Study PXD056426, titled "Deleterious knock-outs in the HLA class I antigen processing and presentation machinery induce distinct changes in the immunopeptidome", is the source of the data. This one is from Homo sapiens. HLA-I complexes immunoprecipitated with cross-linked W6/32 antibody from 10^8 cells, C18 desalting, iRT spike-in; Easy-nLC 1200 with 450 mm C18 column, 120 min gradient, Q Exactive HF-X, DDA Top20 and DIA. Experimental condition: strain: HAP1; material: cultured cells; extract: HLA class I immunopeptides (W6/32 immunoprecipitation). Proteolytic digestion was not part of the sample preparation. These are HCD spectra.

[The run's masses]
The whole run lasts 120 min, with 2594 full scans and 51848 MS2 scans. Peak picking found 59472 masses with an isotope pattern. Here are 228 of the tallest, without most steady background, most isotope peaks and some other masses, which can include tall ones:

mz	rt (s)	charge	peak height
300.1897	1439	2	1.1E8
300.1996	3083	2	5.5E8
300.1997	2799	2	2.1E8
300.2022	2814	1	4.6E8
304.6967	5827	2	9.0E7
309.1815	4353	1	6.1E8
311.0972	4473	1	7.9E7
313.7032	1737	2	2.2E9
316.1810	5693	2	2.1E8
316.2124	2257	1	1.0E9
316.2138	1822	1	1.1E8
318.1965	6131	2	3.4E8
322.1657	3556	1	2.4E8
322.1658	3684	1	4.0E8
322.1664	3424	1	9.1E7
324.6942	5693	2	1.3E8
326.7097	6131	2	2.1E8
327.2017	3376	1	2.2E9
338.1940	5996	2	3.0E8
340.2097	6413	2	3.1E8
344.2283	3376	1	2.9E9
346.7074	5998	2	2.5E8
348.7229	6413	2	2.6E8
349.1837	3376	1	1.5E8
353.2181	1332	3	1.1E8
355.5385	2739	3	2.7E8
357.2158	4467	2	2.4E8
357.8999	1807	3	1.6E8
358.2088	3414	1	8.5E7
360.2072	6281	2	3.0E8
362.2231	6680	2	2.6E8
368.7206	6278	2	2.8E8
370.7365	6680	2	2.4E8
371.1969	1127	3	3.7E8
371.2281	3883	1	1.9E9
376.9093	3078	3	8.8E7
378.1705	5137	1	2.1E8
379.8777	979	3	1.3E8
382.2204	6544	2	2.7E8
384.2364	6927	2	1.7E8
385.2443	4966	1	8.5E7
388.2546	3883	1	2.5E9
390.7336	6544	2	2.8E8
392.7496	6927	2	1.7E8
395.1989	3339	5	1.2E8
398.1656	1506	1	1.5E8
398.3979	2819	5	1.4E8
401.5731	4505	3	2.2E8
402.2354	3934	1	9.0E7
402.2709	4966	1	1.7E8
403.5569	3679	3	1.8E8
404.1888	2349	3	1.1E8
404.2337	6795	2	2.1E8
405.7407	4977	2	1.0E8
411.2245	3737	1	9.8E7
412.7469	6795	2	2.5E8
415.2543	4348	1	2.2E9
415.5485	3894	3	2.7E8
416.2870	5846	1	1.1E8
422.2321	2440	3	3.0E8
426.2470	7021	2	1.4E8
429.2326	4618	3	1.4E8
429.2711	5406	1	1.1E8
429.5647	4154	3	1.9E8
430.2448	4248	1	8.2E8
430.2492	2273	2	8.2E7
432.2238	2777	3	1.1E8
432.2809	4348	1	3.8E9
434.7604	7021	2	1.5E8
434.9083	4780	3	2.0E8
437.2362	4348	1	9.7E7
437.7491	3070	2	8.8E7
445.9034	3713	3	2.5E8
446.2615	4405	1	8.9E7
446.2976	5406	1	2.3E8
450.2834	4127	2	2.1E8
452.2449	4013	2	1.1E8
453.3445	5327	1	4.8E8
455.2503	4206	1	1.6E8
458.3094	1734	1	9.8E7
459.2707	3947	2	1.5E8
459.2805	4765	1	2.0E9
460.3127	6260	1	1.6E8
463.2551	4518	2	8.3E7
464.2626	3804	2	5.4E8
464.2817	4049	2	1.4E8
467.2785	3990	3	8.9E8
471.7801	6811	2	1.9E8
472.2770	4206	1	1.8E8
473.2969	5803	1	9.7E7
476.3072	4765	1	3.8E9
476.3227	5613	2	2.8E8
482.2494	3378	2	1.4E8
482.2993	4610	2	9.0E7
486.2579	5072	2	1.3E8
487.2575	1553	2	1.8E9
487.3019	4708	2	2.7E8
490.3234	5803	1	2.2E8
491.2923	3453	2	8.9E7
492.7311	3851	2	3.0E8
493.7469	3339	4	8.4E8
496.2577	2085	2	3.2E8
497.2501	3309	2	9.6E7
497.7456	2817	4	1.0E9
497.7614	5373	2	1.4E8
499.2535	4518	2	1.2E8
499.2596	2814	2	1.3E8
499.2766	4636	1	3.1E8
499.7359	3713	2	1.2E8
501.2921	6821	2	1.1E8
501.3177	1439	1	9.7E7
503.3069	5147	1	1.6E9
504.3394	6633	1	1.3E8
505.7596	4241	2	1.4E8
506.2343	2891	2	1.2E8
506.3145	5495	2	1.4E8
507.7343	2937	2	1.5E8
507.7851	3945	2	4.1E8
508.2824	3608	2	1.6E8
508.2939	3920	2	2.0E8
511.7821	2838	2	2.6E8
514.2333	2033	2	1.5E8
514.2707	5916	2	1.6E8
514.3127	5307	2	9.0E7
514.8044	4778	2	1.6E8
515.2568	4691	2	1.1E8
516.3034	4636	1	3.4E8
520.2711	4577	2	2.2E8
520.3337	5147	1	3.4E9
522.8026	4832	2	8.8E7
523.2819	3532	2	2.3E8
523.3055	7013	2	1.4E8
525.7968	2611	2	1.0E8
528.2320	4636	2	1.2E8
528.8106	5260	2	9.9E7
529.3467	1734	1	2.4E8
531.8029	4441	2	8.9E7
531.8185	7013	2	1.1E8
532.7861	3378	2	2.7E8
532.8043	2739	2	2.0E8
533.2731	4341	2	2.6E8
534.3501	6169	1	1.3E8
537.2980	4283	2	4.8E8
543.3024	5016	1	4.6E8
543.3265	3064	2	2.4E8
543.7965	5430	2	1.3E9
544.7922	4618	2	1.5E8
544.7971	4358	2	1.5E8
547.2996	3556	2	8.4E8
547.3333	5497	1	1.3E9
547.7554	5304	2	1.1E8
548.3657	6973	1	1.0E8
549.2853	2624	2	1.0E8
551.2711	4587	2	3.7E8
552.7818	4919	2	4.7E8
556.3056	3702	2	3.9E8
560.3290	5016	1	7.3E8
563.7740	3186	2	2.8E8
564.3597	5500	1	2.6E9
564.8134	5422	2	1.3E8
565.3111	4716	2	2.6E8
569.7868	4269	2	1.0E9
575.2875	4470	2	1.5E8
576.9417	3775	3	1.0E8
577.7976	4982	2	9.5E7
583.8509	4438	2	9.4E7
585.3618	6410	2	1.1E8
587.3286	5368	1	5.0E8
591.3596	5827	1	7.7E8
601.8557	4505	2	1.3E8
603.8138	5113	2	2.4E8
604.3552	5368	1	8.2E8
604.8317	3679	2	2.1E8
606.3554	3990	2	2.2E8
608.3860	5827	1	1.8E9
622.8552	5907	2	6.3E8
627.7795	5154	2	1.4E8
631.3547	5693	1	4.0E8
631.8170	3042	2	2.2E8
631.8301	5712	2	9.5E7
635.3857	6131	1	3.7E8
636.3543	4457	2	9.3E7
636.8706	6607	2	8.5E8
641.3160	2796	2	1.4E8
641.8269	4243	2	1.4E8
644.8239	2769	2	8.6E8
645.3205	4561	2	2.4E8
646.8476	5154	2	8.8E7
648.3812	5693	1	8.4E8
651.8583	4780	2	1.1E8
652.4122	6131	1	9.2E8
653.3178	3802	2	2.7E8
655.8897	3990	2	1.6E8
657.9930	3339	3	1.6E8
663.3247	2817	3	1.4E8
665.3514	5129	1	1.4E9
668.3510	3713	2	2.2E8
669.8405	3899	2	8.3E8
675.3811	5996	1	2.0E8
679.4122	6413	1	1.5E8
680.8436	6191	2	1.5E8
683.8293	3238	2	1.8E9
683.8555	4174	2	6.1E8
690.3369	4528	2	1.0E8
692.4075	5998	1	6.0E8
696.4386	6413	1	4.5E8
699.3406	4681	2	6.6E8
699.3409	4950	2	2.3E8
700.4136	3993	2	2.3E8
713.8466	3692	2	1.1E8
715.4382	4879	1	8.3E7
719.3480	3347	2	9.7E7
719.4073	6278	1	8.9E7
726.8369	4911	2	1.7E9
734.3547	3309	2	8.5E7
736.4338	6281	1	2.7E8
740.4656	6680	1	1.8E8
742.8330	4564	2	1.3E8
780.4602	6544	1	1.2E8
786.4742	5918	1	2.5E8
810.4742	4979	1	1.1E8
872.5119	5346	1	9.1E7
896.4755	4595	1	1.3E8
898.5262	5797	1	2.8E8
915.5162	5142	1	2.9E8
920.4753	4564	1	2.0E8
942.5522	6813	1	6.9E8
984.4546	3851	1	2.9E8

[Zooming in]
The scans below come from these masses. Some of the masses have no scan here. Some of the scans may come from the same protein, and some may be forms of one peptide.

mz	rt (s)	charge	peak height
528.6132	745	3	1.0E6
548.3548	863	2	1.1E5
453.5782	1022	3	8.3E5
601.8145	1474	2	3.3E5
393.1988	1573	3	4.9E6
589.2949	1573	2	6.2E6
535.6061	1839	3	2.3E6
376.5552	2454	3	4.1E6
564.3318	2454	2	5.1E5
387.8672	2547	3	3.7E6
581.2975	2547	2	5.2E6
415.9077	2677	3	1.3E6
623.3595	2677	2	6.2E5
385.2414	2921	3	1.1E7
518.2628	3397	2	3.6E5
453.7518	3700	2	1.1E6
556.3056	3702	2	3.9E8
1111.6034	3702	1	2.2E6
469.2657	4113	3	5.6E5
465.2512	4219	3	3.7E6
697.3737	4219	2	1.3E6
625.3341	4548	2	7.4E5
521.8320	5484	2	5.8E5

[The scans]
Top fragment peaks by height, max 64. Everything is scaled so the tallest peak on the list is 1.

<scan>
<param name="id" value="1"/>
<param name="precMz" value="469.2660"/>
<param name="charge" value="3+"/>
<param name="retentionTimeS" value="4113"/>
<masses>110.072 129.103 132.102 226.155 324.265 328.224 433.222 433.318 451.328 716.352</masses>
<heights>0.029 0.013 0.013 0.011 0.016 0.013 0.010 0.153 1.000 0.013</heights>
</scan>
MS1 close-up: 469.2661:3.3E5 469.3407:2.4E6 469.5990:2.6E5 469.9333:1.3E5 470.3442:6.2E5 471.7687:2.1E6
Ranked matches:
* REFPWHPKPVL: very likely, 90%
Protein: Nucleoredoxin (NXN, Q6DKJ4)
Interpreted peaks:
- 110.07: imm(H)
- 132.10: y(1)
- 328.22: y(3)
- 433.22: b(3)
- 716.35: b(5)

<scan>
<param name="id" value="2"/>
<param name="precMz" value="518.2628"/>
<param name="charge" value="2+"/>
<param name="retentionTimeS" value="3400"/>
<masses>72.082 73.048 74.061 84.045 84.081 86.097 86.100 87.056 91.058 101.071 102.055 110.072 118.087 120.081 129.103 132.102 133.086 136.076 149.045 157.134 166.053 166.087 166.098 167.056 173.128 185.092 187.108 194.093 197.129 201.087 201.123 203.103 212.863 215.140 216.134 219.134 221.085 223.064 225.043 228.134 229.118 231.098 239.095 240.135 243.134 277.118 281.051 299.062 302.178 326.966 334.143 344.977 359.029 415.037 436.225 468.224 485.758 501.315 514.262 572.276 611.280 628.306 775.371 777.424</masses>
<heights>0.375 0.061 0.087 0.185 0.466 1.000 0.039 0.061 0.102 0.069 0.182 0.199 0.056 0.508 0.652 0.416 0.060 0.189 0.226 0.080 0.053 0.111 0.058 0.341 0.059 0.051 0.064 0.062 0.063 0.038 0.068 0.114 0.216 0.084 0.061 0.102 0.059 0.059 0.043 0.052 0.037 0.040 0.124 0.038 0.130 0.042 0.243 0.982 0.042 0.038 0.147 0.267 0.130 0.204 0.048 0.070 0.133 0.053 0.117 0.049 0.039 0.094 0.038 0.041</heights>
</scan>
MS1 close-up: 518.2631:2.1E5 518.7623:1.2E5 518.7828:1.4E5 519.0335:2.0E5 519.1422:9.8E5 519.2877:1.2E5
Ranked matches:
* KEAGQNFEI: likely, 80%
* something unlisted: long shot, 20%
Protein: Nucleoredoxin (NXN, Q6DKJ4), if the peptide is right
Interpreted peaks:
- 84.05: imm(E-18)
- 84.08: imm(K-17)
- 86.10: imm(L/I)
- 87.06: imm(N)
- 101.07: imm(Q)
- 102.06: imm(E)
- 120.08: imm(F)
- 132.10: y(1)
- 185.09: b(4)-17^2
- 240.14: b(2)-18
- 243.13: y(2)-18
- 514.26: b(5)
- 611.28: b(6)-17
- 628.31: b(6)
- 775.37: b(7)

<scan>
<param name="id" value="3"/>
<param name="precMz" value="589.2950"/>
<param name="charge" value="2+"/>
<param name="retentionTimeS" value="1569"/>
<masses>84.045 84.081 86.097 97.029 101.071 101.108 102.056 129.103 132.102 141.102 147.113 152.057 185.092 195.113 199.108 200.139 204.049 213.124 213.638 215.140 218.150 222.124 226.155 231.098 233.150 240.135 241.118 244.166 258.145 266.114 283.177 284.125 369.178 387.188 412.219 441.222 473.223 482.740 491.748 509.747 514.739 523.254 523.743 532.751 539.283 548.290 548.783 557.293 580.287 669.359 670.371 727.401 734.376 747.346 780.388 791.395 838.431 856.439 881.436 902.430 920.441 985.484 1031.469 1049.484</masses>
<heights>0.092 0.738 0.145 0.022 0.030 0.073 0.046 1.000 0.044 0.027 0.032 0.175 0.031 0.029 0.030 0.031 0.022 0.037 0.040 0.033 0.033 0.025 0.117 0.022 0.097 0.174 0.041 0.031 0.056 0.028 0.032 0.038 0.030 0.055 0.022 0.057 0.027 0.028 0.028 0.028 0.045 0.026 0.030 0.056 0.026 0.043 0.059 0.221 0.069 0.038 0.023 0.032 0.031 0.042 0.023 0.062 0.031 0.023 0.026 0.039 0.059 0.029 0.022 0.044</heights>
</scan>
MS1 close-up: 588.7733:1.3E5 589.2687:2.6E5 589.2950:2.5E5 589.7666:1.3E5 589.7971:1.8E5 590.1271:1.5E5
Ranked matches:
* KEEGPKEM[Oxidation]TL: near certain, 99%
Protein: SERPINE1 mRNA-binding protein 1 (SERBP1, Q8NC51)
Interpreted peaks:
- 84.05: imm(E-18)
- 84.08: imm(K-17)
- 86.10: imm(L/I)
- 101.11: a(1)
- 102.06: imm(E)
- 132.10: y(1)
- 215.14: y(2)-18
- 233.15: y(2)
- 240.14: b(2)-18
- 241.12: b(2)-17
- 258.15: b(2)
- 266.11: int EGP-18
- 283.18: int GPK
- 284.13: int EGP
- 369.18: b(3)-18
- 387.19: b(3)
- 412.22: int EGPK
- 473.22: b(8)^2
- 514.74: b(9)-18^2
- 523.25: b(5)-18
- 523.74: b(9)^2
- 557.29: p-64^2
- 580.29: p-18^2
- 669.36: b(6)
- 727.40: y(7)-64
- 734.38: y(6)
- 780.39: b(7)-18
- 791.40: y(7)
- 856.44: y(8)-64
- 881.44: b(8)-64
- 902.43: y(8)-18
- 920.44: y(8)
- 985.48: y(9)-64
- 1031.47: y(9)-18
- 1049.48: y(9)

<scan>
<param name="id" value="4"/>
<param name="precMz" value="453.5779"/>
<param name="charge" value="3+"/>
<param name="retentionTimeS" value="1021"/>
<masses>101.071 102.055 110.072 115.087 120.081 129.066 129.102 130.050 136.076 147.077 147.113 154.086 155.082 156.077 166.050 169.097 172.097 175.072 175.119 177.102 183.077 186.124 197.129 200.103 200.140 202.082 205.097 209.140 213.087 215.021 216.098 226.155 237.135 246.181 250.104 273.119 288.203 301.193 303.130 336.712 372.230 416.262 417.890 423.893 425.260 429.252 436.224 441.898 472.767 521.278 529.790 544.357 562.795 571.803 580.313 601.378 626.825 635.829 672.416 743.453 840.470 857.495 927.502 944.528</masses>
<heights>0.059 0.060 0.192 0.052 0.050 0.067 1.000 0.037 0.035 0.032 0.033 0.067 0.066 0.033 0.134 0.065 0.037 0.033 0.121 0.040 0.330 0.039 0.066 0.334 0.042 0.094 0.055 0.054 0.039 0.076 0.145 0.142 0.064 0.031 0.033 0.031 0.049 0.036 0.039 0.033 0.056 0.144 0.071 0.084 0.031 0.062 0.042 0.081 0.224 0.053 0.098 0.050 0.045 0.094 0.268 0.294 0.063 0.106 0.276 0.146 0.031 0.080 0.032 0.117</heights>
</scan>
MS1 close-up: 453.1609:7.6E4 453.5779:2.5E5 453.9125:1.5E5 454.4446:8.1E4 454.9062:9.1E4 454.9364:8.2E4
Ranked matches:
* AQTNSNAAGKQLR: near certain, 99%
Protein: SERPINE1 mRNA-binding protein 1 (SERBP1, Q8NC51)
Interpreted peaks:
- 101.07: imm(Q)
- 129.07: int AG
- 175.12: y(1)
- 183.08: b(2)-17
- 186.12: int GK
- 200.10: b(2)
- 202.08: int NS
- 216.10: int TN
- 273.12: int SNA
- 288.20: y(2)
- 301.19: y(5)^2
- 303.13: int TNS
- 336.71: y(6)^2
- 372.23: y(7)^2
- 416.26: y(3)
- 429.25: y(8)^2
- 472.77: y(9)^2
- 521.28: y(10)-17^2
- 529.79: y(10)^2
- 544.36: y(4)
- 571.80: y(11)-17^2
- 580.31: y(11)^2
- 601.38: y(5)
- 635.83: y(12)-17^2
- 672.42: y(6)
- 743.45: y(7)
- 840.47: y(8)-17
- 857.50: y(8)
- 927.50: y(9)-17
- 944.53: y(9)

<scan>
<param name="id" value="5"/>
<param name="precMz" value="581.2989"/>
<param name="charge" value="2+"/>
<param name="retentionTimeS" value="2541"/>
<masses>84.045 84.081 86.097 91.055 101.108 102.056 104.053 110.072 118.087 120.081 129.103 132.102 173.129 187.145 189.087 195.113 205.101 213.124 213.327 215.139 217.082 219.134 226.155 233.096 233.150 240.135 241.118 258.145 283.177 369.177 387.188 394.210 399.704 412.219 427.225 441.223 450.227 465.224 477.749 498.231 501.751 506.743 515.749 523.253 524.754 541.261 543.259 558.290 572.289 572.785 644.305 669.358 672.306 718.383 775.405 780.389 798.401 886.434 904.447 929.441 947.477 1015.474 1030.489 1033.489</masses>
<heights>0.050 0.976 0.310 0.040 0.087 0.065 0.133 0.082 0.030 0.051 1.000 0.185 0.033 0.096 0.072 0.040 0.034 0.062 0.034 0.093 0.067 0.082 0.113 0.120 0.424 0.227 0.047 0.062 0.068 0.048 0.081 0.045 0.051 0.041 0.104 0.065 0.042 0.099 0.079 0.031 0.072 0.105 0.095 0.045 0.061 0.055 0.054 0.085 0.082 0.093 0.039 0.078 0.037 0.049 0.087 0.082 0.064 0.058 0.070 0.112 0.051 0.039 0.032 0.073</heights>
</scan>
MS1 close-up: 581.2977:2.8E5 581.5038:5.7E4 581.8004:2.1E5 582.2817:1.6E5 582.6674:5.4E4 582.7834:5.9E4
Against scan 3, the neutral mass is about 15.99 Da lighter. Recurring here: that scan's b(2), b(3), b(6), y(1) and y(2). Moved by the same mass, divided by the ion's charge: scan 3's b(8)^2 to 465.22, b(9)^2 to 515.75, y(6) to 718.38, y(7) to 775.41, y(8) to 904.45.
Ranked matches:
* KEEGPKEMTL: near certain, 99%
Protein: SERPINE1 mRNA-binding protein 1 (SERBP1, Q8NC51)
Interpreted peaks:
- 84.05: imm(E-18)
- 84.08: imm(K-17)
- 86.10: imm(L/I)
- 101.11: a(1)
- 102.06: imm(E)
- 104.05: imm(M)
- 132.10: y(1)
- 205.10: int MT-28
- 215.14: y(2)-18
- 226.16: int PK
- 233.10: int MT
- 233.15: y(2)
- 240.14: b(2)-18
- 241.12: b(2)-17
- 258.15: b(2)
- 283.18: int GPK
- 369.18: b(3)-18
- 387.19: b(3)
- 399.70: b(7)^2
- 412.22: int EGPK
- 465.22: b(8)^2
- 506.74: b(9)-18^2
- 515.75: b(9)^2
- 523.25: b(5)-18
- 541.26: b(5)
- 572.29: p-18^2
- 572.79: p-17^2
- 669.36: b(6)
- 718.38: y(6)
- 775.41: y(7)
- 780.39: b(7)-18
- 798.40: b(7)
- 886.43: y(8)-18
- 904.45: y(8)
- 929.44: b(8)
- 1015.47: y(9)-18
- 1030.49: b(9)
- 1033.49: y(9)

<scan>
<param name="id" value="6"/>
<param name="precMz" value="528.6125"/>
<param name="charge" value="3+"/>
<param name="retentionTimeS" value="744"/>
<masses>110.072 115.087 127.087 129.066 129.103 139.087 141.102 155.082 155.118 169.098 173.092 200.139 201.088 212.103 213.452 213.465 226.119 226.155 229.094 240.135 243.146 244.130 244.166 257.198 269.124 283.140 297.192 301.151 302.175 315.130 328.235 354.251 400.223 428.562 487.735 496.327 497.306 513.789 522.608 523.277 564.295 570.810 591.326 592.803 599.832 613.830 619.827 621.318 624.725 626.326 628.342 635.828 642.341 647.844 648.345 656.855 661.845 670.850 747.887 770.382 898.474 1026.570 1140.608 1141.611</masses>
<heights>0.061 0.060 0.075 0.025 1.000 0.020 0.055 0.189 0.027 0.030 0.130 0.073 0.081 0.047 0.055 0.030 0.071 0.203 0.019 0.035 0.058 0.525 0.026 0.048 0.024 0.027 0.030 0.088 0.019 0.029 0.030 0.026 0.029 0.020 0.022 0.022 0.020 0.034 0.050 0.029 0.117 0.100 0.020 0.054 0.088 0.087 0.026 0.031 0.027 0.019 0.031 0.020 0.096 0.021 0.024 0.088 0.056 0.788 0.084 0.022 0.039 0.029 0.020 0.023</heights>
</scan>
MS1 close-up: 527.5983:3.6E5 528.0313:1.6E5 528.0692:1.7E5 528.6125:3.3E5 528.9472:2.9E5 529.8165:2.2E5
Ranked matches:
* AENKKKEAGGGGVGGPGA: very likely, 90%
Protein: SERPINE1 mRNA-binding protein 1 (SERBP1, Q8NC51)
Interpreted peaks:
- 127.09: int GP-28
- 129.07: y(2)-18
- 155.08: int GP
- 173.09: a(2)
- 201.09: b(2)
- 212.10: int GGP
- 226.12: y(3)-18
- 229.09: int GGGG
- 243.15: int NK
- 244.13: y(3)
- 257.20: int KK
- 269.12: int GGPG
- 283.14: y(4)-18
- 301.15: y(4)
- 315.13: b(3)
- 522.61: p-18^3
- 564.30: b(12)^2
- 613.83: b(13)^2
- 642.34: b(14)^2
- 661.85: b(15)-18^2
- 670.85: b(15)^2
- 747.89: b(17)^2

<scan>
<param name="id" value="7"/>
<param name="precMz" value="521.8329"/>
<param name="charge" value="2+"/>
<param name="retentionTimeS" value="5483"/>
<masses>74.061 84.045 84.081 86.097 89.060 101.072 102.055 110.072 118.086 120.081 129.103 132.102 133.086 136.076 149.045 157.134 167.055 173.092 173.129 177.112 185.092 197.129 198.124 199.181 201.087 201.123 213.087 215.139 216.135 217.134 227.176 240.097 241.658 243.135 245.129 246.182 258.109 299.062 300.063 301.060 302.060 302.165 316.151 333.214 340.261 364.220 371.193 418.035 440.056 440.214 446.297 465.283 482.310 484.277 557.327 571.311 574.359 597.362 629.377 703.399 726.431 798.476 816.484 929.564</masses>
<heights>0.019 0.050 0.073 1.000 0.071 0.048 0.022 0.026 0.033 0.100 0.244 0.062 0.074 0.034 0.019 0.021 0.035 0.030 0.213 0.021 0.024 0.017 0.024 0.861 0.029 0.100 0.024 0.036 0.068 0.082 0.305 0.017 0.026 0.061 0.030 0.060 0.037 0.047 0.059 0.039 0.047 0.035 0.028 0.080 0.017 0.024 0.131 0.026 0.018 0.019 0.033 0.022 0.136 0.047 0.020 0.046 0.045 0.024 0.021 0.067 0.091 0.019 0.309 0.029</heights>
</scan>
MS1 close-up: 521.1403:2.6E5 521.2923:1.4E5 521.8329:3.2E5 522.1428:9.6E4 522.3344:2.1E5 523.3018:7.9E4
Ranked matches:
* LLIQELSKV: near certain, 98%
Protein: Mediator of RNA polymerase II transcription subunit 10 (MED10, Q9BTT4)
Interpreted peaks:
- 84.05: imm(E-18)
- 84.08: imm(K-17)
- 86.10: imm(L/I)
- 101.07: imm(Q)
- 102.06: imm(E)
- 118.09: y(1)
- 173.13: int LS-28
- 198.12: int SK-18
- 199.18: a(2)
- 201.12: int LS
- 215.14: y(4)-17^2
- 216.14: int SK
- 227.18: b(2)
- 240.10: int QE-18
- 243.14: int EL
- 246.18: y(2)
- 258.11: int QE
- 333.21: y(3)
- 340.26: b(3)
- 371.19: int IQE
- 446.30: y(4)
- 465.28: y(8)^2
- 484.28: int LIQE
- 557.33: y(5)-18
- 597.36: b(5)
- 703.40: y(6)
- 798.48: y(7)-18
- 816.48: y(7)
- 929.56: y(8)

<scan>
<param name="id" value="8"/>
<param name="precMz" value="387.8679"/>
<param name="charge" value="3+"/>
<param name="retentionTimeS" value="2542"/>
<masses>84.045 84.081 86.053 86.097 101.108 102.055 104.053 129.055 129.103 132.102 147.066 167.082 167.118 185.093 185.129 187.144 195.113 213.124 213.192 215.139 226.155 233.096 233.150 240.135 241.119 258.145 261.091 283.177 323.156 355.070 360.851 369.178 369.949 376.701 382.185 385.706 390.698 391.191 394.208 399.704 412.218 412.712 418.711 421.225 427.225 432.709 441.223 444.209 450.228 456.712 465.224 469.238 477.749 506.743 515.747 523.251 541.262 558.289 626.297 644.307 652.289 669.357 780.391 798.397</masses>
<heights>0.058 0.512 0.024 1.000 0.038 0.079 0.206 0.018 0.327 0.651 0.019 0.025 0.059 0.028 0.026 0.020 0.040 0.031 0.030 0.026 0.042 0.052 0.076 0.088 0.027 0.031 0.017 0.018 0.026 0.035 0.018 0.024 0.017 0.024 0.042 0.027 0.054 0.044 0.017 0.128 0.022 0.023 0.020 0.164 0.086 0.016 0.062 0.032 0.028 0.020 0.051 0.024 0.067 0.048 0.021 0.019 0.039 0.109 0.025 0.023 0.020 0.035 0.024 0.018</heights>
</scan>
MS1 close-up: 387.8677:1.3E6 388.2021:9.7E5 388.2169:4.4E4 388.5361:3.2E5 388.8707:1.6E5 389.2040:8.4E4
The same neutral mass as scan 5, in a different charge state and at about the same time. Shared peaks include scan 5's b(5), b(6), b(7), b(7)^2, b(8)^2, b(9)^2, y(1) and y(2).
Ranked matches:
* KEEGPKEMTL: near certain, 99%
Protein: SERPINE1 mRNA-binding protein 1 (SERBP1, Q8NC51)
Interpreted peaks:
- 84.05: imm(E-18)
- 84.08: imm(K-17)
- 86.10: imm(L/I)
- 101.11: a(1)
- 102.06: imm(E)
- 104.05: imm(M)
- 132.10: y(1)
- 185.09: b(3)-18^2
- 215.14: y(2)-18
- 226.16: int PK
- 233.10: int MT
- 233.15: y(2)
- 240.14: b(2)-18
- 241.12: b(2)-17
- 258.15: b(2)
- 261.09: int EM
- 283.18: int GPK
- 369.18: b(3)-18
- 390.70: b(7)-18^2
- 391.19: b(7)-17^2
- 399.70: b(7)^2
- 412.22: int EGPK
- 444.21: b(4)
- 456.71: b(8)-17^2
- 465.22: b(8)^2
- 506.74: b(9)-18^2
- 515.75: b(9)^2
- 523.25: b(5)-18
- 541.26: b(5)
- 669.36: b(6)
- 780.39: b(7)-18
- 798.40: b(7)

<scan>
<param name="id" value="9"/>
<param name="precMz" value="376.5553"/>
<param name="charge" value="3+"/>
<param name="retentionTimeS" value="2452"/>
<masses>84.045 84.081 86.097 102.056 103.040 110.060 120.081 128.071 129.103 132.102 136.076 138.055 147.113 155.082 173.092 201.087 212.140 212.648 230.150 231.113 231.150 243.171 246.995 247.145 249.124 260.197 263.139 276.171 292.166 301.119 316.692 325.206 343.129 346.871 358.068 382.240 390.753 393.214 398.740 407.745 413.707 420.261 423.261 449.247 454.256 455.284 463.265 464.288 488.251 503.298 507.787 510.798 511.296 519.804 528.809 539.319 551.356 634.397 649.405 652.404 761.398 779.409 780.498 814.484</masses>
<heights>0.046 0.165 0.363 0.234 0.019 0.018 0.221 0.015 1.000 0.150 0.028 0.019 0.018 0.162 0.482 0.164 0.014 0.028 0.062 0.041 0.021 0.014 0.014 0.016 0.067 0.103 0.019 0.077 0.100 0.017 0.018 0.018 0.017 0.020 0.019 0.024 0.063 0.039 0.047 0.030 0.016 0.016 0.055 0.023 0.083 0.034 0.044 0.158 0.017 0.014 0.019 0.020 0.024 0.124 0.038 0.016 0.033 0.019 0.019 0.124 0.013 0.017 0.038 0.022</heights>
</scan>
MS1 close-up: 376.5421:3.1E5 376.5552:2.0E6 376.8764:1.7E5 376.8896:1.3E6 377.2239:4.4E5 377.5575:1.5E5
Ranked matches:
* AEFKTKYKL: near certain, 99%
Protein: Heat shock protein 105 kDa (HSPH1, Q92598)
Interpreted peaks:
- 84.05: imm(E-18)
- 84.08: imm(K-17)
- 86.10: imm(L/I)
- 102.06: imm(E)
- 120.08: imm(F)
- 132.10: y(1)
- 136.08: imm(Y)
- 173.09: a(2)
- 201.09: b(2)
- 212.14: int KT-18
- 230.15: int KT
- 243.17: y(2)-17
- 260.20: y(2)
- 276.17: int FK
- 292.17: int KY
- 382.24: y(6)-17^2
- 390.75: y(6)^2
- 393.21: int TKY
- 420.26: int KYK
- 423.26: y(3)
- 455.28: y(7)-18^2
- 464.29: y(7)^2
- 519.80: y(8)-18^2
- 528.81: y(8)^2
- 551.36: y(4)
- 634.40: y(5)-18
- 652.40: y(5)
- 780.50: y(6)

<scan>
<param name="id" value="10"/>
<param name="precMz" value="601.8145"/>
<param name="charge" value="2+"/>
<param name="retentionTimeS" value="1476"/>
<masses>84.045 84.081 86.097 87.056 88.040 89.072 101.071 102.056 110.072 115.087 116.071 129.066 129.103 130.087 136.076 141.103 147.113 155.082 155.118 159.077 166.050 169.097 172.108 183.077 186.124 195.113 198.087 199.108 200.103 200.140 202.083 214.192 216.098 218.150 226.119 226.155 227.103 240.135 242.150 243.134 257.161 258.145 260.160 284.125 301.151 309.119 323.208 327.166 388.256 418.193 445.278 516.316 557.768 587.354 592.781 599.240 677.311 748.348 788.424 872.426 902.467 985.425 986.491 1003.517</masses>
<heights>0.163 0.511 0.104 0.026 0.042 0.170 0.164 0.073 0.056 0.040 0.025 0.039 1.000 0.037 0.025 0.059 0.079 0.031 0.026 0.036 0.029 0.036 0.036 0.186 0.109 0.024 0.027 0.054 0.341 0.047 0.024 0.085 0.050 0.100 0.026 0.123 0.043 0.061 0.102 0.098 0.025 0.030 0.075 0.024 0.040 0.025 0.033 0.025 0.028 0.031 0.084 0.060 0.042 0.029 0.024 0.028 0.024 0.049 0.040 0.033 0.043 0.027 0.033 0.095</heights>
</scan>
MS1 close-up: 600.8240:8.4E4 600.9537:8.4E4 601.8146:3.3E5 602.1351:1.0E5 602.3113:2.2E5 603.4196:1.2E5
Relative to scan 4, this peptide measures about 156.10 Da lighter. Recurring here: scan 4's b(2). Moved by the same mass: that scan's y(3) to 260.16 (y(2) here), y(4) to 388.26 (y(3) here), y(5) to 445.28 (y(4) here), y(6) to 516.32 (y(5) here), y(7) to 587.35 (y(6) here).
Ranked matches:
* AQTNSNAAGKQL: near certain, 99%
Protein: SERPINE1 mRNA-binding protein 1 (SERBP1, Q8NC51)
Interpreted peaks:
- 84.05: imm(Q-17)
- 84.08: imm(K-17)
- 86.10: imm(L/I)
- 87.06: imm(N)
- 101.07: imm(Q)
- 172.11: a(2)
- 183.08: b(2)-17
- 200.10: b(2)
- 242.15: y(2)-18
- 243.13: y(2)-17
- 257.16: int AGK
- 260.16: y(2)
- 284.13: b(3)-17
- 301.15: b(3)
- 388.26: y(3)
- 445.28: y(4)
- 516.32: y(5)
- 587.35: y(6)
- 599.24: b(6)-17
- 788.42: y(8)
- 902.47: y(9)
- 986.49: y(10)-17
- 1003.52: y(10)

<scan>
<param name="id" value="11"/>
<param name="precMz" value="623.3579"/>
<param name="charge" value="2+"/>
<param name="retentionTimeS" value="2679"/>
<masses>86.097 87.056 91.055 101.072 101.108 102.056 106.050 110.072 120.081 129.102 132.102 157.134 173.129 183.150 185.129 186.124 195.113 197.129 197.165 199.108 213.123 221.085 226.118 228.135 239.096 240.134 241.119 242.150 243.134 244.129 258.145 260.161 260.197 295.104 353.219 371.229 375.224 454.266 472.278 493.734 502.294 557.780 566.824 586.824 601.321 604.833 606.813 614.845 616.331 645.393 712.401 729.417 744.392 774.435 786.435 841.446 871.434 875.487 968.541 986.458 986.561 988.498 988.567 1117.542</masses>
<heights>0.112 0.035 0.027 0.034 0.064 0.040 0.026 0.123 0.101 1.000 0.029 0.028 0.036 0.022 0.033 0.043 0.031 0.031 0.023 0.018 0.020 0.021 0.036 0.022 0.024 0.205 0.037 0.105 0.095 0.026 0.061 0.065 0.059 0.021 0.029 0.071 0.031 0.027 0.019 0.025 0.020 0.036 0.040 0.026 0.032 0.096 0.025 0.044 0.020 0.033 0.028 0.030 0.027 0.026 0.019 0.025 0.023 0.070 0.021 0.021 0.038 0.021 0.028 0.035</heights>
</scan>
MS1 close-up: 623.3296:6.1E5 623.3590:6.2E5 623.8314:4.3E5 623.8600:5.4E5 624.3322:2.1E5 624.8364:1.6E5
Ranked matches:
* KEITEGKTVQI: near certain, 99%
Protein: Uridine-cytidine kinase 2 (UCK2, Q9BZX2)
Interpreted peaks:
- 86.10: imm(L/I)
- 101.07: imm(Q)
- 101.11: a(1)
- 102.06: imm(E)
- 132.10: y(1)
- 240.13: b(2)-18
- 241.12: b(2)-17
- 242.15: y(2)-18
- 243.13: y(2)-17
- 258.15: b(2)
- 260.16: y(2)
- 353.22: b(3)-18
- 371.23: b(3)
- 454.27: b(4)-18
- 472.28: b(4)
- 601.32: b(5)
- 614.85: p-17^2
- 645.39: y(6)
- 774.44: y(7)
- 786.44: b(7)
- 875.49: y(8)
- 968.54: b(9)-18
- 986.56: b(9)
- 988.57: y(9)
Probable second peptide in the scan: KEFESHLDKL (2+), giving y(2) 260.20, y(3) 375.22, y(6) 712.40, y(7) 841.45, b(7) 871.43, b(8) 986.46

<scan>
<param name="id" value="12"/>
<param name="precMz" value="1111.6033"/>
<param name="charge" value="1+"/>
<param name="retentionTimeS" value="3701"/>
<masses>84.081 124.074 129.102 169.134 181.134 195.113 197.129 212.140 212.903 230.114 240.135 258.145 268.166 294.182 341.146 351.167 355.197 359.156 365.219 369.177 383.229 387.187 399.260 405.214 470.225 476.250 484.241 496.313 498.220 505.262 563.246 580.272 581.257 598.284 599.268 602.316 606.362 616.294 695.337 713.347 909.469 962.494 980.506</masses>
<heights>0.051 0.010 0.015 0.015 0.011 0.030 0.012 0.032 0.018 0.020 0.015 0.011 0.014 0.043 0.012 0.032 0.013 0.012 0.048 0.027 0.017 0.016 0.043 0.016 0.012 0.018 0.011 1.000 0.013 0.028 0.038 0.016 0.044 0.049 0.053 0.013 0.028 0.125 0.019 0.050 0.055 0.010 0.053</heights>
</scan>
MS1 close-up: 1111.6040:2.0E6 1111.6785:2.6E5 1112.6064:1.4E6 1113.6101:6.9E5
Ranked matches:
* KEETQPPVAL: near certain, 99%
Protein: SERPINE1 mRNA-binding protein 1 (SERBP1, Q8NC51)
Interpreted peaks:
- 84.08: imm(K-17)
- 169.13: int PV-28
- 195.11: int PP
- 197.13: int PV
- 230.11: int TQ
- 258.15: b(2)
- 268.17: int PVA
- 294.18: int PPV
- 341.15: int ETQ-18
- 359.16: int ETQ
- 365.22: int PPVA
- 387.19: b(3)
- 399.26: y(4)
- 496.31: y(5)
- 598.28: b(5)-18
- 599.27: b(5)-17
- 616.29: b(5)
- 695.34: b(6)-18
- 713.35: b(6)
- 909.47: b(8)
- 962.49: b(9)-18
- 980.51: b(9)

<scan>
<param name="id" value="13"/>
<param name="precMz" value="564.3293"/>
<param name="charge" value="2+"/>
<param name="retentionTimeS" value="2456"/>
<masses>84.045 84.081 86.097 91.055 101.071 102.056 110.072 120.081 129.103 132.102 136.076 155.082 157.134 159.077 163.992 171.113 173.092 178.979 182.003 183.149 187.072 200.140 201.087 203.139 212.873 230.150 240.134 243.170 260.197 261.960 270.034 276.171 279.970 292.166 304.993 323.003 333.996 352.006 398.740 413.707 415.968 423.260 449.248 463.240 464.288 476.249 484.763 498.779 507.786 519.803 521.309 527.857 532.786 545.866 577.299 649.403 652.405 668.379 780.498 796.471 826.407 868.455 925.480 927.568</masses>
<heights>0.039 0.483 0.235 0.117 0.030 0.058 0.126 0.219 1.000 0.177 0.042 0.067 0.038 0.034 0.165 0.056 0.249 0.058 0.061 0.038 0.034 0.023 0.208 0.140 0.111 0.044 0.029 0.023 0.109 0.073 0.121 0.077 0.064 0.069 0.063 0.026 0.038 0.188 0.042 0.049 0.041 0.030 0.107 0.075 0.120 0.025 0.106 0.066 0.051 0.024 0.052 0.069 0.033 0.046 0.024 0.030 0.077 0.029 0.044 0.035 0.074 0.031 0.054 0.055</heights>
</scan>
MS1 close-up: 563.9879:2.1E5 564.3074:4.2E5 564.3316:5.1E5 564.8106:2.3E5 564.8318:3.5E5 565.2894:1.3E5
The same neutral mass as scan 9, in a different charge state and at about the same time. Shared peaks include scan 9's b(2), y(1), y(2), y(3), y(5), y(6) and y(7)^2.
Ranked matches:
* AEFKTKYKL: near certain, 99%
Protein: Heat shock protein 105 kDa (HSPH1, Q92598)
Interpreted peaks:
- 84.05: imm(E-18)
- 84.08: imm(K-17)
- 86.10: imm(L/I)
- 102.06: imm(E)
- 120.08: imm(F)
- 132.10: y(1)
- 136.08: imm(Y)
- 173.09: a(2)
- 201.09: b(2)
- 243.17: y(2)-17
- 260.20: y(2)
- 423.26: y(3)
- 464.29: y(7)^2
- 476.25: b(4)
- 498.78: b(8)^2
- 519.80: y(8)-18^2
- 521.31: int KTKY
- 577.30: b(5)
- 652.41: y(5)
- 780.50: y(6)
- 868.46: b(7)
- 927.57: y(7)

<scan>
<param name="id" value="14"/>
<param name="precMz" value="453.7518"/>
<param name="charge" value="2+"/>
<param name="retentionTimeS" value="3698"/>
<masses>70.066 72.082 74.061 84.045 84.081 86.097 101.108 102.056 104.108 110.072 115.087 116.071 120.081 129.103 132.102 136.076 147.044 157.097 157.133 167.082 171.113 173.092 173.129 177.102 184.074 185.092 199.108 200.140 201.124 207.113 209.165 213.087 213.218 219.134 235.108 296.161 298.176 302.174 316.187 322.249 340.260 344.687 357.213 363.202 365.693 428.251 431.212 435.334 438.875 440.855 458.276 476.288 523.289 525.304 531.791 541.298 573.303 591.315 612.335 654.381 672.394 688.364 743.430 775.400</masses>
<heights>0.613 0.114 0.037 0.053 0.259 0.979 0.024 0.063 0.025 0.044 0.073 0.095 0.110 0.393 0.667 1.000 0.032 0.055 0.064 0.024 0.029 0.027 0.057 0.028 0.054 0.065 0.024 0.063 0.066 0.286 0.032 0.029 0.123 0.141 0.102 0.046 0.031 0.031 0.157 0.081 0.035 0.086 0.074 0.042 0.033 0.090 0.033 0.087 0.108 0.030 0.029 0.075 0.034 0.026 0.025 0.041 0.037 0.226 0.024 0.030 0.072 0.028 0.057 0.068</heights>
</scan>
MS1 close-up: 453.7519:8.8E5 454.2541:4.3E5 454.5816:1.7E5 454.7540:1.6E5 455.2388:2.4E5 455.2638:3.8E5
Ranked matches:
* YAKIDPSL: near certain, 99%
Protein: Carnitine O-palmitoyltransferase 1, liver isoform (CPT1A, P50416)
Interpreted peaks:
- 70.07: imm(P)
- 84.08: imm(K-17)
- 86.10: imm(L/I)
- 101.11: imm(K)
- 132.10: y(1)
- 136.08: imm(Y)
- 157.10: int PS-28
- 167.08: int PS-18
- 185.09: int PS
- 200.14: int AK
- 201.12: y(2)-18
- 207.11: a(2)
- 213.09: int DP
- 219.13: y(2)
- 235.11: b(2)
- 296.16: b(5)^2
- 298.18: y(3)-18
- 316.19: y(3)
- 344.69: b(6)^2
- 357.21: int KID
- 363.20: b(3)
- 428.25: int AKID
- 431.21: y(4)
- 458.28: b(4)-18
- 476.29: b(4)
- 573.30: b(5)-18
- 591.32: b(5)
- 654.38: y(6)-18
- 672.39: y(6)
- 688.36: b(6)
- 743.43: y(7)
- 775.40: b(7)

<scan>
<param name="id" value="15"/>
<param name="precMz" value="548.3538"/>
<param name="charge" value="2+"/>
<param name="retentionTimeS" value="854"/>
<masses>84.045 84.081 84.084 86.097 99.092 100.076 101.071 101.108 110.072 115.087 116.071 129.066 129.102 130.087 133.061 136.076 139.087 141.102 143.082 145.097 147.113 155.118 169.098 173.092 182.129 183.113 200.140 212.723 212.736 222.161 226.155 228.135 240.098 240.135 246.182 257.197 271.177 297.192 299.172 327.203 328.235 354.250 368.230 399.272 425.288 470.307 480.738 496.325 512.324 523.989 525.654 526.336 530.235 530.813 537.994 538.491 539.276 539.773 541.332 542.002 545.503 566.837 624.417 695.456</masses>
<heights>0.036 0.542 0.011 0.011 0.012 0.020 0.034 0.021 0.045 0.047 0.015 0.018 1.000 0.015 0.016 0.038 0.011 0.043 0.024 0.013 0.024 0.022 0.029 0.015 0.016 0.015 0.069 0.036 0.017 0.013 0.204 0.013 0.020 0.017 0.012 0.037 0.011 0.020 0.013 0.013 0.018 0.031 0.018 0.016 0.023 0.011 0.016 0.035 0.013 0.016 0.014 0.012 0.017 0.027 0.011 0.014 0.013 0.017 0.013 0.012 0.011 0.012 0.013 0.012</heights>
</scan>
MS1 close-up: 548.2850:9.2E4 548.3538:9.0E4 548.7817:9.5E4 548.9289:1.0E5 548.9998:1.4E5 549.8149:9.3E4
Ranked matches: no peptide assigned

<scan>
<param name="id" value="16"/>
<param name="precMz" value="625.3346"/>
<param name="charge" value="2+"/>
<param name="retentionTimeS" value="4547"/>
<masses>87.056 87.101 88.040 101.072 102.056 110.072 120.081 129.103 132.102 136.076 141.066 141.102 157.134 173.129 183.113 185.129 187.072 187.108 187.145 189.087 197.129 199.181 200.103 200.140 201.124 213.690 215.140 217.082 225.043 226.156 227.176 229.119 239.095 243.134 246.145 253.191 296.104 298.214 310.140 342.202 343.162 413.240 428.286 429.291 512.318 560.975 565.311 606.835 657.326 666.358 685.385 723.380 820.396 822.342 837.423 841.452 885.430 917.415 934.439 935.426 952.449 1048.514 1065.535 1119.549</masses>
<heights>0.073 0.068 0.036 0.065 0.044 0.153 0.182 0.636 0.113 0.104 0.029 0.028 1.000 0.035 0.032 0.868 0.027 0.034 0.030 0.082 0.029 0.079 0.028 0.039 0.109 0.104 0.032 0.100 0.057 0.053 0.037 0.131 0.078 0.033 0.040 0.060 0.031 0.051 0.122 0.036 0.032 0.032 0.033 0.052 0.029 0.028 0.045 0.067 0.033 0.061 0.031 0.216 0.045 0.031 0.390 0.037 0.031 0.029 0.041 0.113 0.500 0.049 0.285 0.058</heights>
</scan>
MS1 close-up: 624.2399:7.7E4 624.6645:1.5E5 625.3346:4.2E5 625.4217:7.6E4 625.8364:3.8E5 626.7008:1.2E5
Ranked matches:
* ALLDNGTRYNL: near certain, 99%
Protein: Serine/threonine-protein phosphatase 4 regulatory subunit 3B (PPP4R3B, Q5MIZ7)
Interpreted peaks:
- 87.06: imm(N)
- 88.04: imm(D)
- 132.10: y(1)
- 136.08: imm(Y)
- 157.13: a(2)
- 185.13: b(2)
- 199.18: int LL-28
- 227.18: int LL
- 229.12: y(2)-17
- 246.15: y(2)
- 298.21: b(3)
- 342.20: int LLD
- 343.16: int LDN
- 413.24: b(4)
- 565.31: y(4)
- 666.36: y(5)
- 723.38: y(6)
- 820.40: y(7)-17
- 837.42: y(7)
- 841.45: b(8)
- 934.44: y(8)-18
- 935.43: y(8)-17
- 952.45: y(8)
- 1048.51: y(9)-17
- 1065.54: y(9)

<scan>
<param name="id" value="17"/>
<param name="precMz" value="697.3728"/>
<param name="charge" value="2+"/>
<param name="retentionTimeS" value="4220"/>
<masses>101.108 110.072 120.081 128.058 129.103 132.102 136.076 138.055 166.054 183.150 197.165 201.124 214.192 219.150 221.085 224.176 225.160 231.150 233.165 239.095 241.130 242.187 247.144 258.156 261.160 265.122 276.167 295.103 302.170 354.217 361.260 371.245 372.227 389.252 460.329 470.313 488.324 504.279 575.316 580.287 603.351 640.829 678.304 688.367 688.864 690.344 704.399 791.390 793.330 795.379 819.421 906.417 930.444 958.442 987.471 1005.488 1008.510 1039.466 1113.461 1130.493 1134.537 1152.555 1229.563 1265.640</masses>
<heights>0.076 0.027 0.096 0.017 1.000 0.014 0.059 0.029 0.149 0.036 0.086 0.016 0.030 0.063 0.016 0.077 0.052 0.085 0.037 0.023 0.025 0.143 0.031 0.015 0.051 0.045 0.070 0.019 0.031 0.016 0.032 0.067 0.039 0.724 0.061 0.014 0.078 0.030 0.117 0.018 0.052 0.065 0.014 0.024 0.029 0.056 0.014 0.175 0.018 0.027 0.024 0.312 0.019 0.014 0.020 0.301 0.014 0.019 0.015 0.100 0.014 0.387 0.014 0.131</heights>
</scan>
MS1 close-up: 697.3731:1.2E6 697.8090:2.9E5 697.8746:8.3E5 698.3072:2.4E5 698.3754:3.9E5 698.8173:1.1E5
Ranked matches:
* KLFVDTDADTRL: near certain, 99%
Protein: Uridine-cytidine kinase 2 (UCK2, Q9BZX2)
Interpreted peaks:
- 101.11: a(1)
- 120.08: imm(F)
- 132.10: y(1)
- 214.19: a(2)
- 219.15: int FV-28
- 224.18: b(2)-18
- 225.16: b(2)-17
- 233.17: int LF-28
- 242.19: b(2)
- 247.14: int FV
- 258.16: int TR
- 261.16: int LF
- 361.26: a(3)
- 371.25: b(3)-18
- 372.23: b(3)-17
- 389.25: b(3)
- 460.33: a(4)
- 470.31: b(4)-18
- 488.32: b(4)
- 504.28: y(4)
- 575.32: y(5)
- 603.35: b(5)
- 688.37: p-18^2
- 688.86: p-17^2
- 690.34: y(6)
- 704.40: b(6)
- 791.39: y(7)
- 819.42: b(7)
- 906.42: y(8)
- 987.47: b(9)-18
- 1005.49: b(9)
- 1134.54: y(10)-18
- 1152.56: y(10)
- 1265.64: y(11)
Probable second peptide in the scan: REFFSQYGDVM[Oxidation] (2+), giving y(1) 166.05, y(2) 265.12, b(4) 580.29, b(6) 795.38, b(7) 958.44, b(9) 1130.49, b(10) 1229.56

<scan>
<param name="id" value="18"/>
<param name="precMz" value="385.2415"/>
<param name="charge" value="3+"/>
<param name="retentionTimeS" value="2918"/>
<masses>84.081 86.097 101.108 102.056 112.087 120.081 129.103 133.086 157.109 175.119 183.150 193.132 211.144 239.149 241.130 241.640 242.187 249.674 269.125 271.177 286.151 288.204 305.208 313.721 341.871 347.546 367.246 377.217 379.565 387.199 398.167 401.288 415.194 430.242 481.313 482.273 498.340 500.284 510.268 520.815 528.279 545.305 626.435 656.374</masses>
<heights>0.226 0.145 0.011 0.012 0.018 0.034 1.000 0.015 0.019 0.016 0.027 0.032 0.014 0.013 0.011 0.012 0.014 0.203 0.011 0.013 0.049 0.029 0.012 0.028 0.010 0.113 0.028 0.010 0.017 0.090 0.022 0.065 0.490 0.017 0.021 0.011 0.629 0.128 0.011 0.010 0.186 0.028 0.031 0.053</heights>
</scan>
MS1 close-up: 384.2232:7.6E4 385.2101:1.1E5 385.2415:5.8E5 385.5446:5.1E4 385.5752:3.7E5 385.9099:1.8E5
Ranked matches:
* REEIKPIRL: near certain, 99%
Protein: Carnitine O-palmitoyltransferase 1, liver isoform (CPT1A, P50416)
Interpreted peaks:
- 84.08: imm(K-17)
- 86.10: imm(L/I)
- 101.11: imm(K)
- 102.06: imm(E)
- 112.09: imm(R-17)
- 183.15: int PI-28
- 211.14: int PI
- 242.19: int IK
- 249.67: y(4)^2
- 269.13: b(2)-17
- 271.18: y(2)-17
- 286.15: b(2)
- 288.20: y(2)
- 305.21: y(5)-17^2
- 313.72: y(5)^2
- 367.25: int PIR
- 377.22: b(6)^2
- 379.57: p-17^3
- 387.20: a(3)
- 398.17: b(3)-17
- 401.29: y(3)
- 415.19: b(3)
- 481.31: y(4)-17
- 498.34: y(4)
- 500.28: a(4)
- 510.27: b(4)-18
- 528.28: b(4)
- 626.44: y(5)
- 656.37: b(5)

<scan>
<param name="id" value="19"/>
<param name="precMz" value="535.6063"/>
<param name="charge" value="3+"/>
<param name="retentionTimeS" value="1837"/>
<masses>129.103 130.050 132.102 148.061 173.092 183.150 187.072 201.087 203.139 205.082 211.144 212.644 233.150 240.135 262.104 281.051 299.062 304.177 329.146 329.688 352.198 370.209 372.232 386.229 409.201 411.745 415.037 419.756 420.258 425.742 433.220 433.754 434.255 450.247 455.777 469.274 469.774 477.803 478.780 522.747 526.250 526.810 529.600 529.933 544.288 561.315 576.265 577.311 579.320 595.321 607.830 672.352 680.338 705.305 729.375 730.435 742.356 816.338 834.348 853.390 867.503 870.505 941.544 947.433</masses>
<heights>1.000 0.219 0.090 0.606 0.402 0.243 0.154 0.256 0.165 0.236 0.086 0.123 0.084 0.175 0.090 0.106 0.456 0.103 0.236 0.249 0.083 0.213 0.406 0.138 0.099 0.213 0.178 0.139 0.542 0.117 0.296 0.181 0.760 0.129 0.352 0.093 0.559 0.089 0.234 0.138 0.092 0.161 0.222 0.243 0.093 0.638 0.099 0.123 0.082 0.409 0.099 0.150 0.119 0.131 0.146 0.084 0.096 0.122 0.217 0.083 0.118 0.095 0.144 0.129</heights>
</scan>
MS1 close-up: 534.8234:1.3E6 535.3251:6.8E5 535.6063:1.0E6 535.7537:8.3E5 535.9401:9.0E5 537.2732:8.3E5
Ranked matches:
* RFEKPLEEKGEGGE: near certain, 99%
Protein: SERPINE1 mRNA-binding protein 1 (SERBP1, Q8NC51)
Interpreted peaks:
- 130.05: y(1)-18
- 148.06: y(1)
- 187.07: y(2)-18
- 205.08: y(2)
- 262.10: y(3)
- 304.18: b(2)
- 329.69: b(5)^2
- 386.23: b(6)^2
- 433.22: b(3)
- 522.75: y(10)^2
- 529.60: p-18^3
- 529.93: p-17^3
- 544.29: b(4)-17
- 561.32: b(4)
- 576.27: y(6)
- 579.32: b(9)^2
- 607.83: b(10)^2
- 672.35: b(11)^2
- 705.31: y(7)
- 729.38: b(13)^2
- 816.34: y(8)-18
- 834.35: y(8)
- 947.43: y(9)
Probable second peptide in the scan: AEQM[Oxidation]PQHTL (2+), giving y(1) 132.10, b(2) 201.09, y(2) 233.15, b(3) 329.15, y(3) 370.21, y(5) 595.32, y(6) 742.36

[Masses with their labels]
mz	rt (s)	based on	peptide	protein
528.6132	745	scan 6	AENKKKEAGGGGVGGPGA	SERBP1
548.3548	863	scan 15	no label	-
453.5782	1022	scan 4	AQTNSNAAGKQLR	SERBP1
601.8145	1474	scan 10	AQTNSNAAGKQL	SERBP1
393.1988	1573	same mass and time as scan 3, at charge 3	KEEGPKEM[Oxidation]TL	SERBP1
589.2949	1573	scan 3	KEEGPKEM[Oxidation]TL	SERBP1
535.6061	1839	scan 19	RFEKPLEEKGEGGE	SERBP1
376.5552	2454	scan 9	AEFKTKYKL	HSPH1
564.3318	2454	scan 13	AEFKTKYKL	HSPH1
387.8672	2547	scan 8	KEEGPKEMTL	SERBP1
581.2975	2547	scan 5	KEEGPKEMTL	SERBP1
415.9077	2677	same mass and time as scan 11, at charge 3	KEITEGKTVQI	UCK2
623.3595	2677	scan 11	KEITEGKTVQI	UCK2
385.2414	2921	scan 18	REEIKPIRL	CPT1A
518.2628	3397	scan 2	KEAGQNFEI (uncertain)	NXN, if the peptide is right
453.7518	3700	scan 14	YAKIDPSL	CPT1A
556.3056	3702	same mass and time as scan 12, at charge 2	KEETQPPVAL	SERBP1
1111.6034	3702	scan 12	KEETQPPVAL	SERBP1
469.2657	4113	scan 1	REFPWHPKPVL	NXN
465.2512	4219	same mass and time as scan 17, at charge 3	KLFVDTDADTRL	UCK2
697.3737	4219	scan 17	KLFVDTDADTRL	UCK2
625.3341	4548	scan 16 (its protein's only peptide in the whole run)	ALLDNGTRYNL	PPP4R3B (rests on one peptide)
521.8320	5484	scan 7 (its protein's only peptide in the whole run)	LLIQELSKV	MED10 (rests on one peptide)

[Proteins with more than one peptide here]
- Scans 3, 4, 5, 6, 8, 10, 12 and 19: 6 peptides of SERPINE1 mRNA-binding protein 1 (SERBP1, Q8NC51). These scans cover residues 34-51, 59-71, 92-101, 137-150 and 281-290 of its 408 residues.
- Scans 11 and 17: 2 peptides of Uridine-cytidine kinase 2 (UCK2, Q9BZX2). These scans cover residues 99-109 and 152-163 of its 261 residues.
- Scans 14 and 18: 2 peptides of Carnitine O-palmitoyltransferase 1, liver isoform (CPT1A, P50416). These scans cover residues 74-81 and 288-296 of its 773 residues.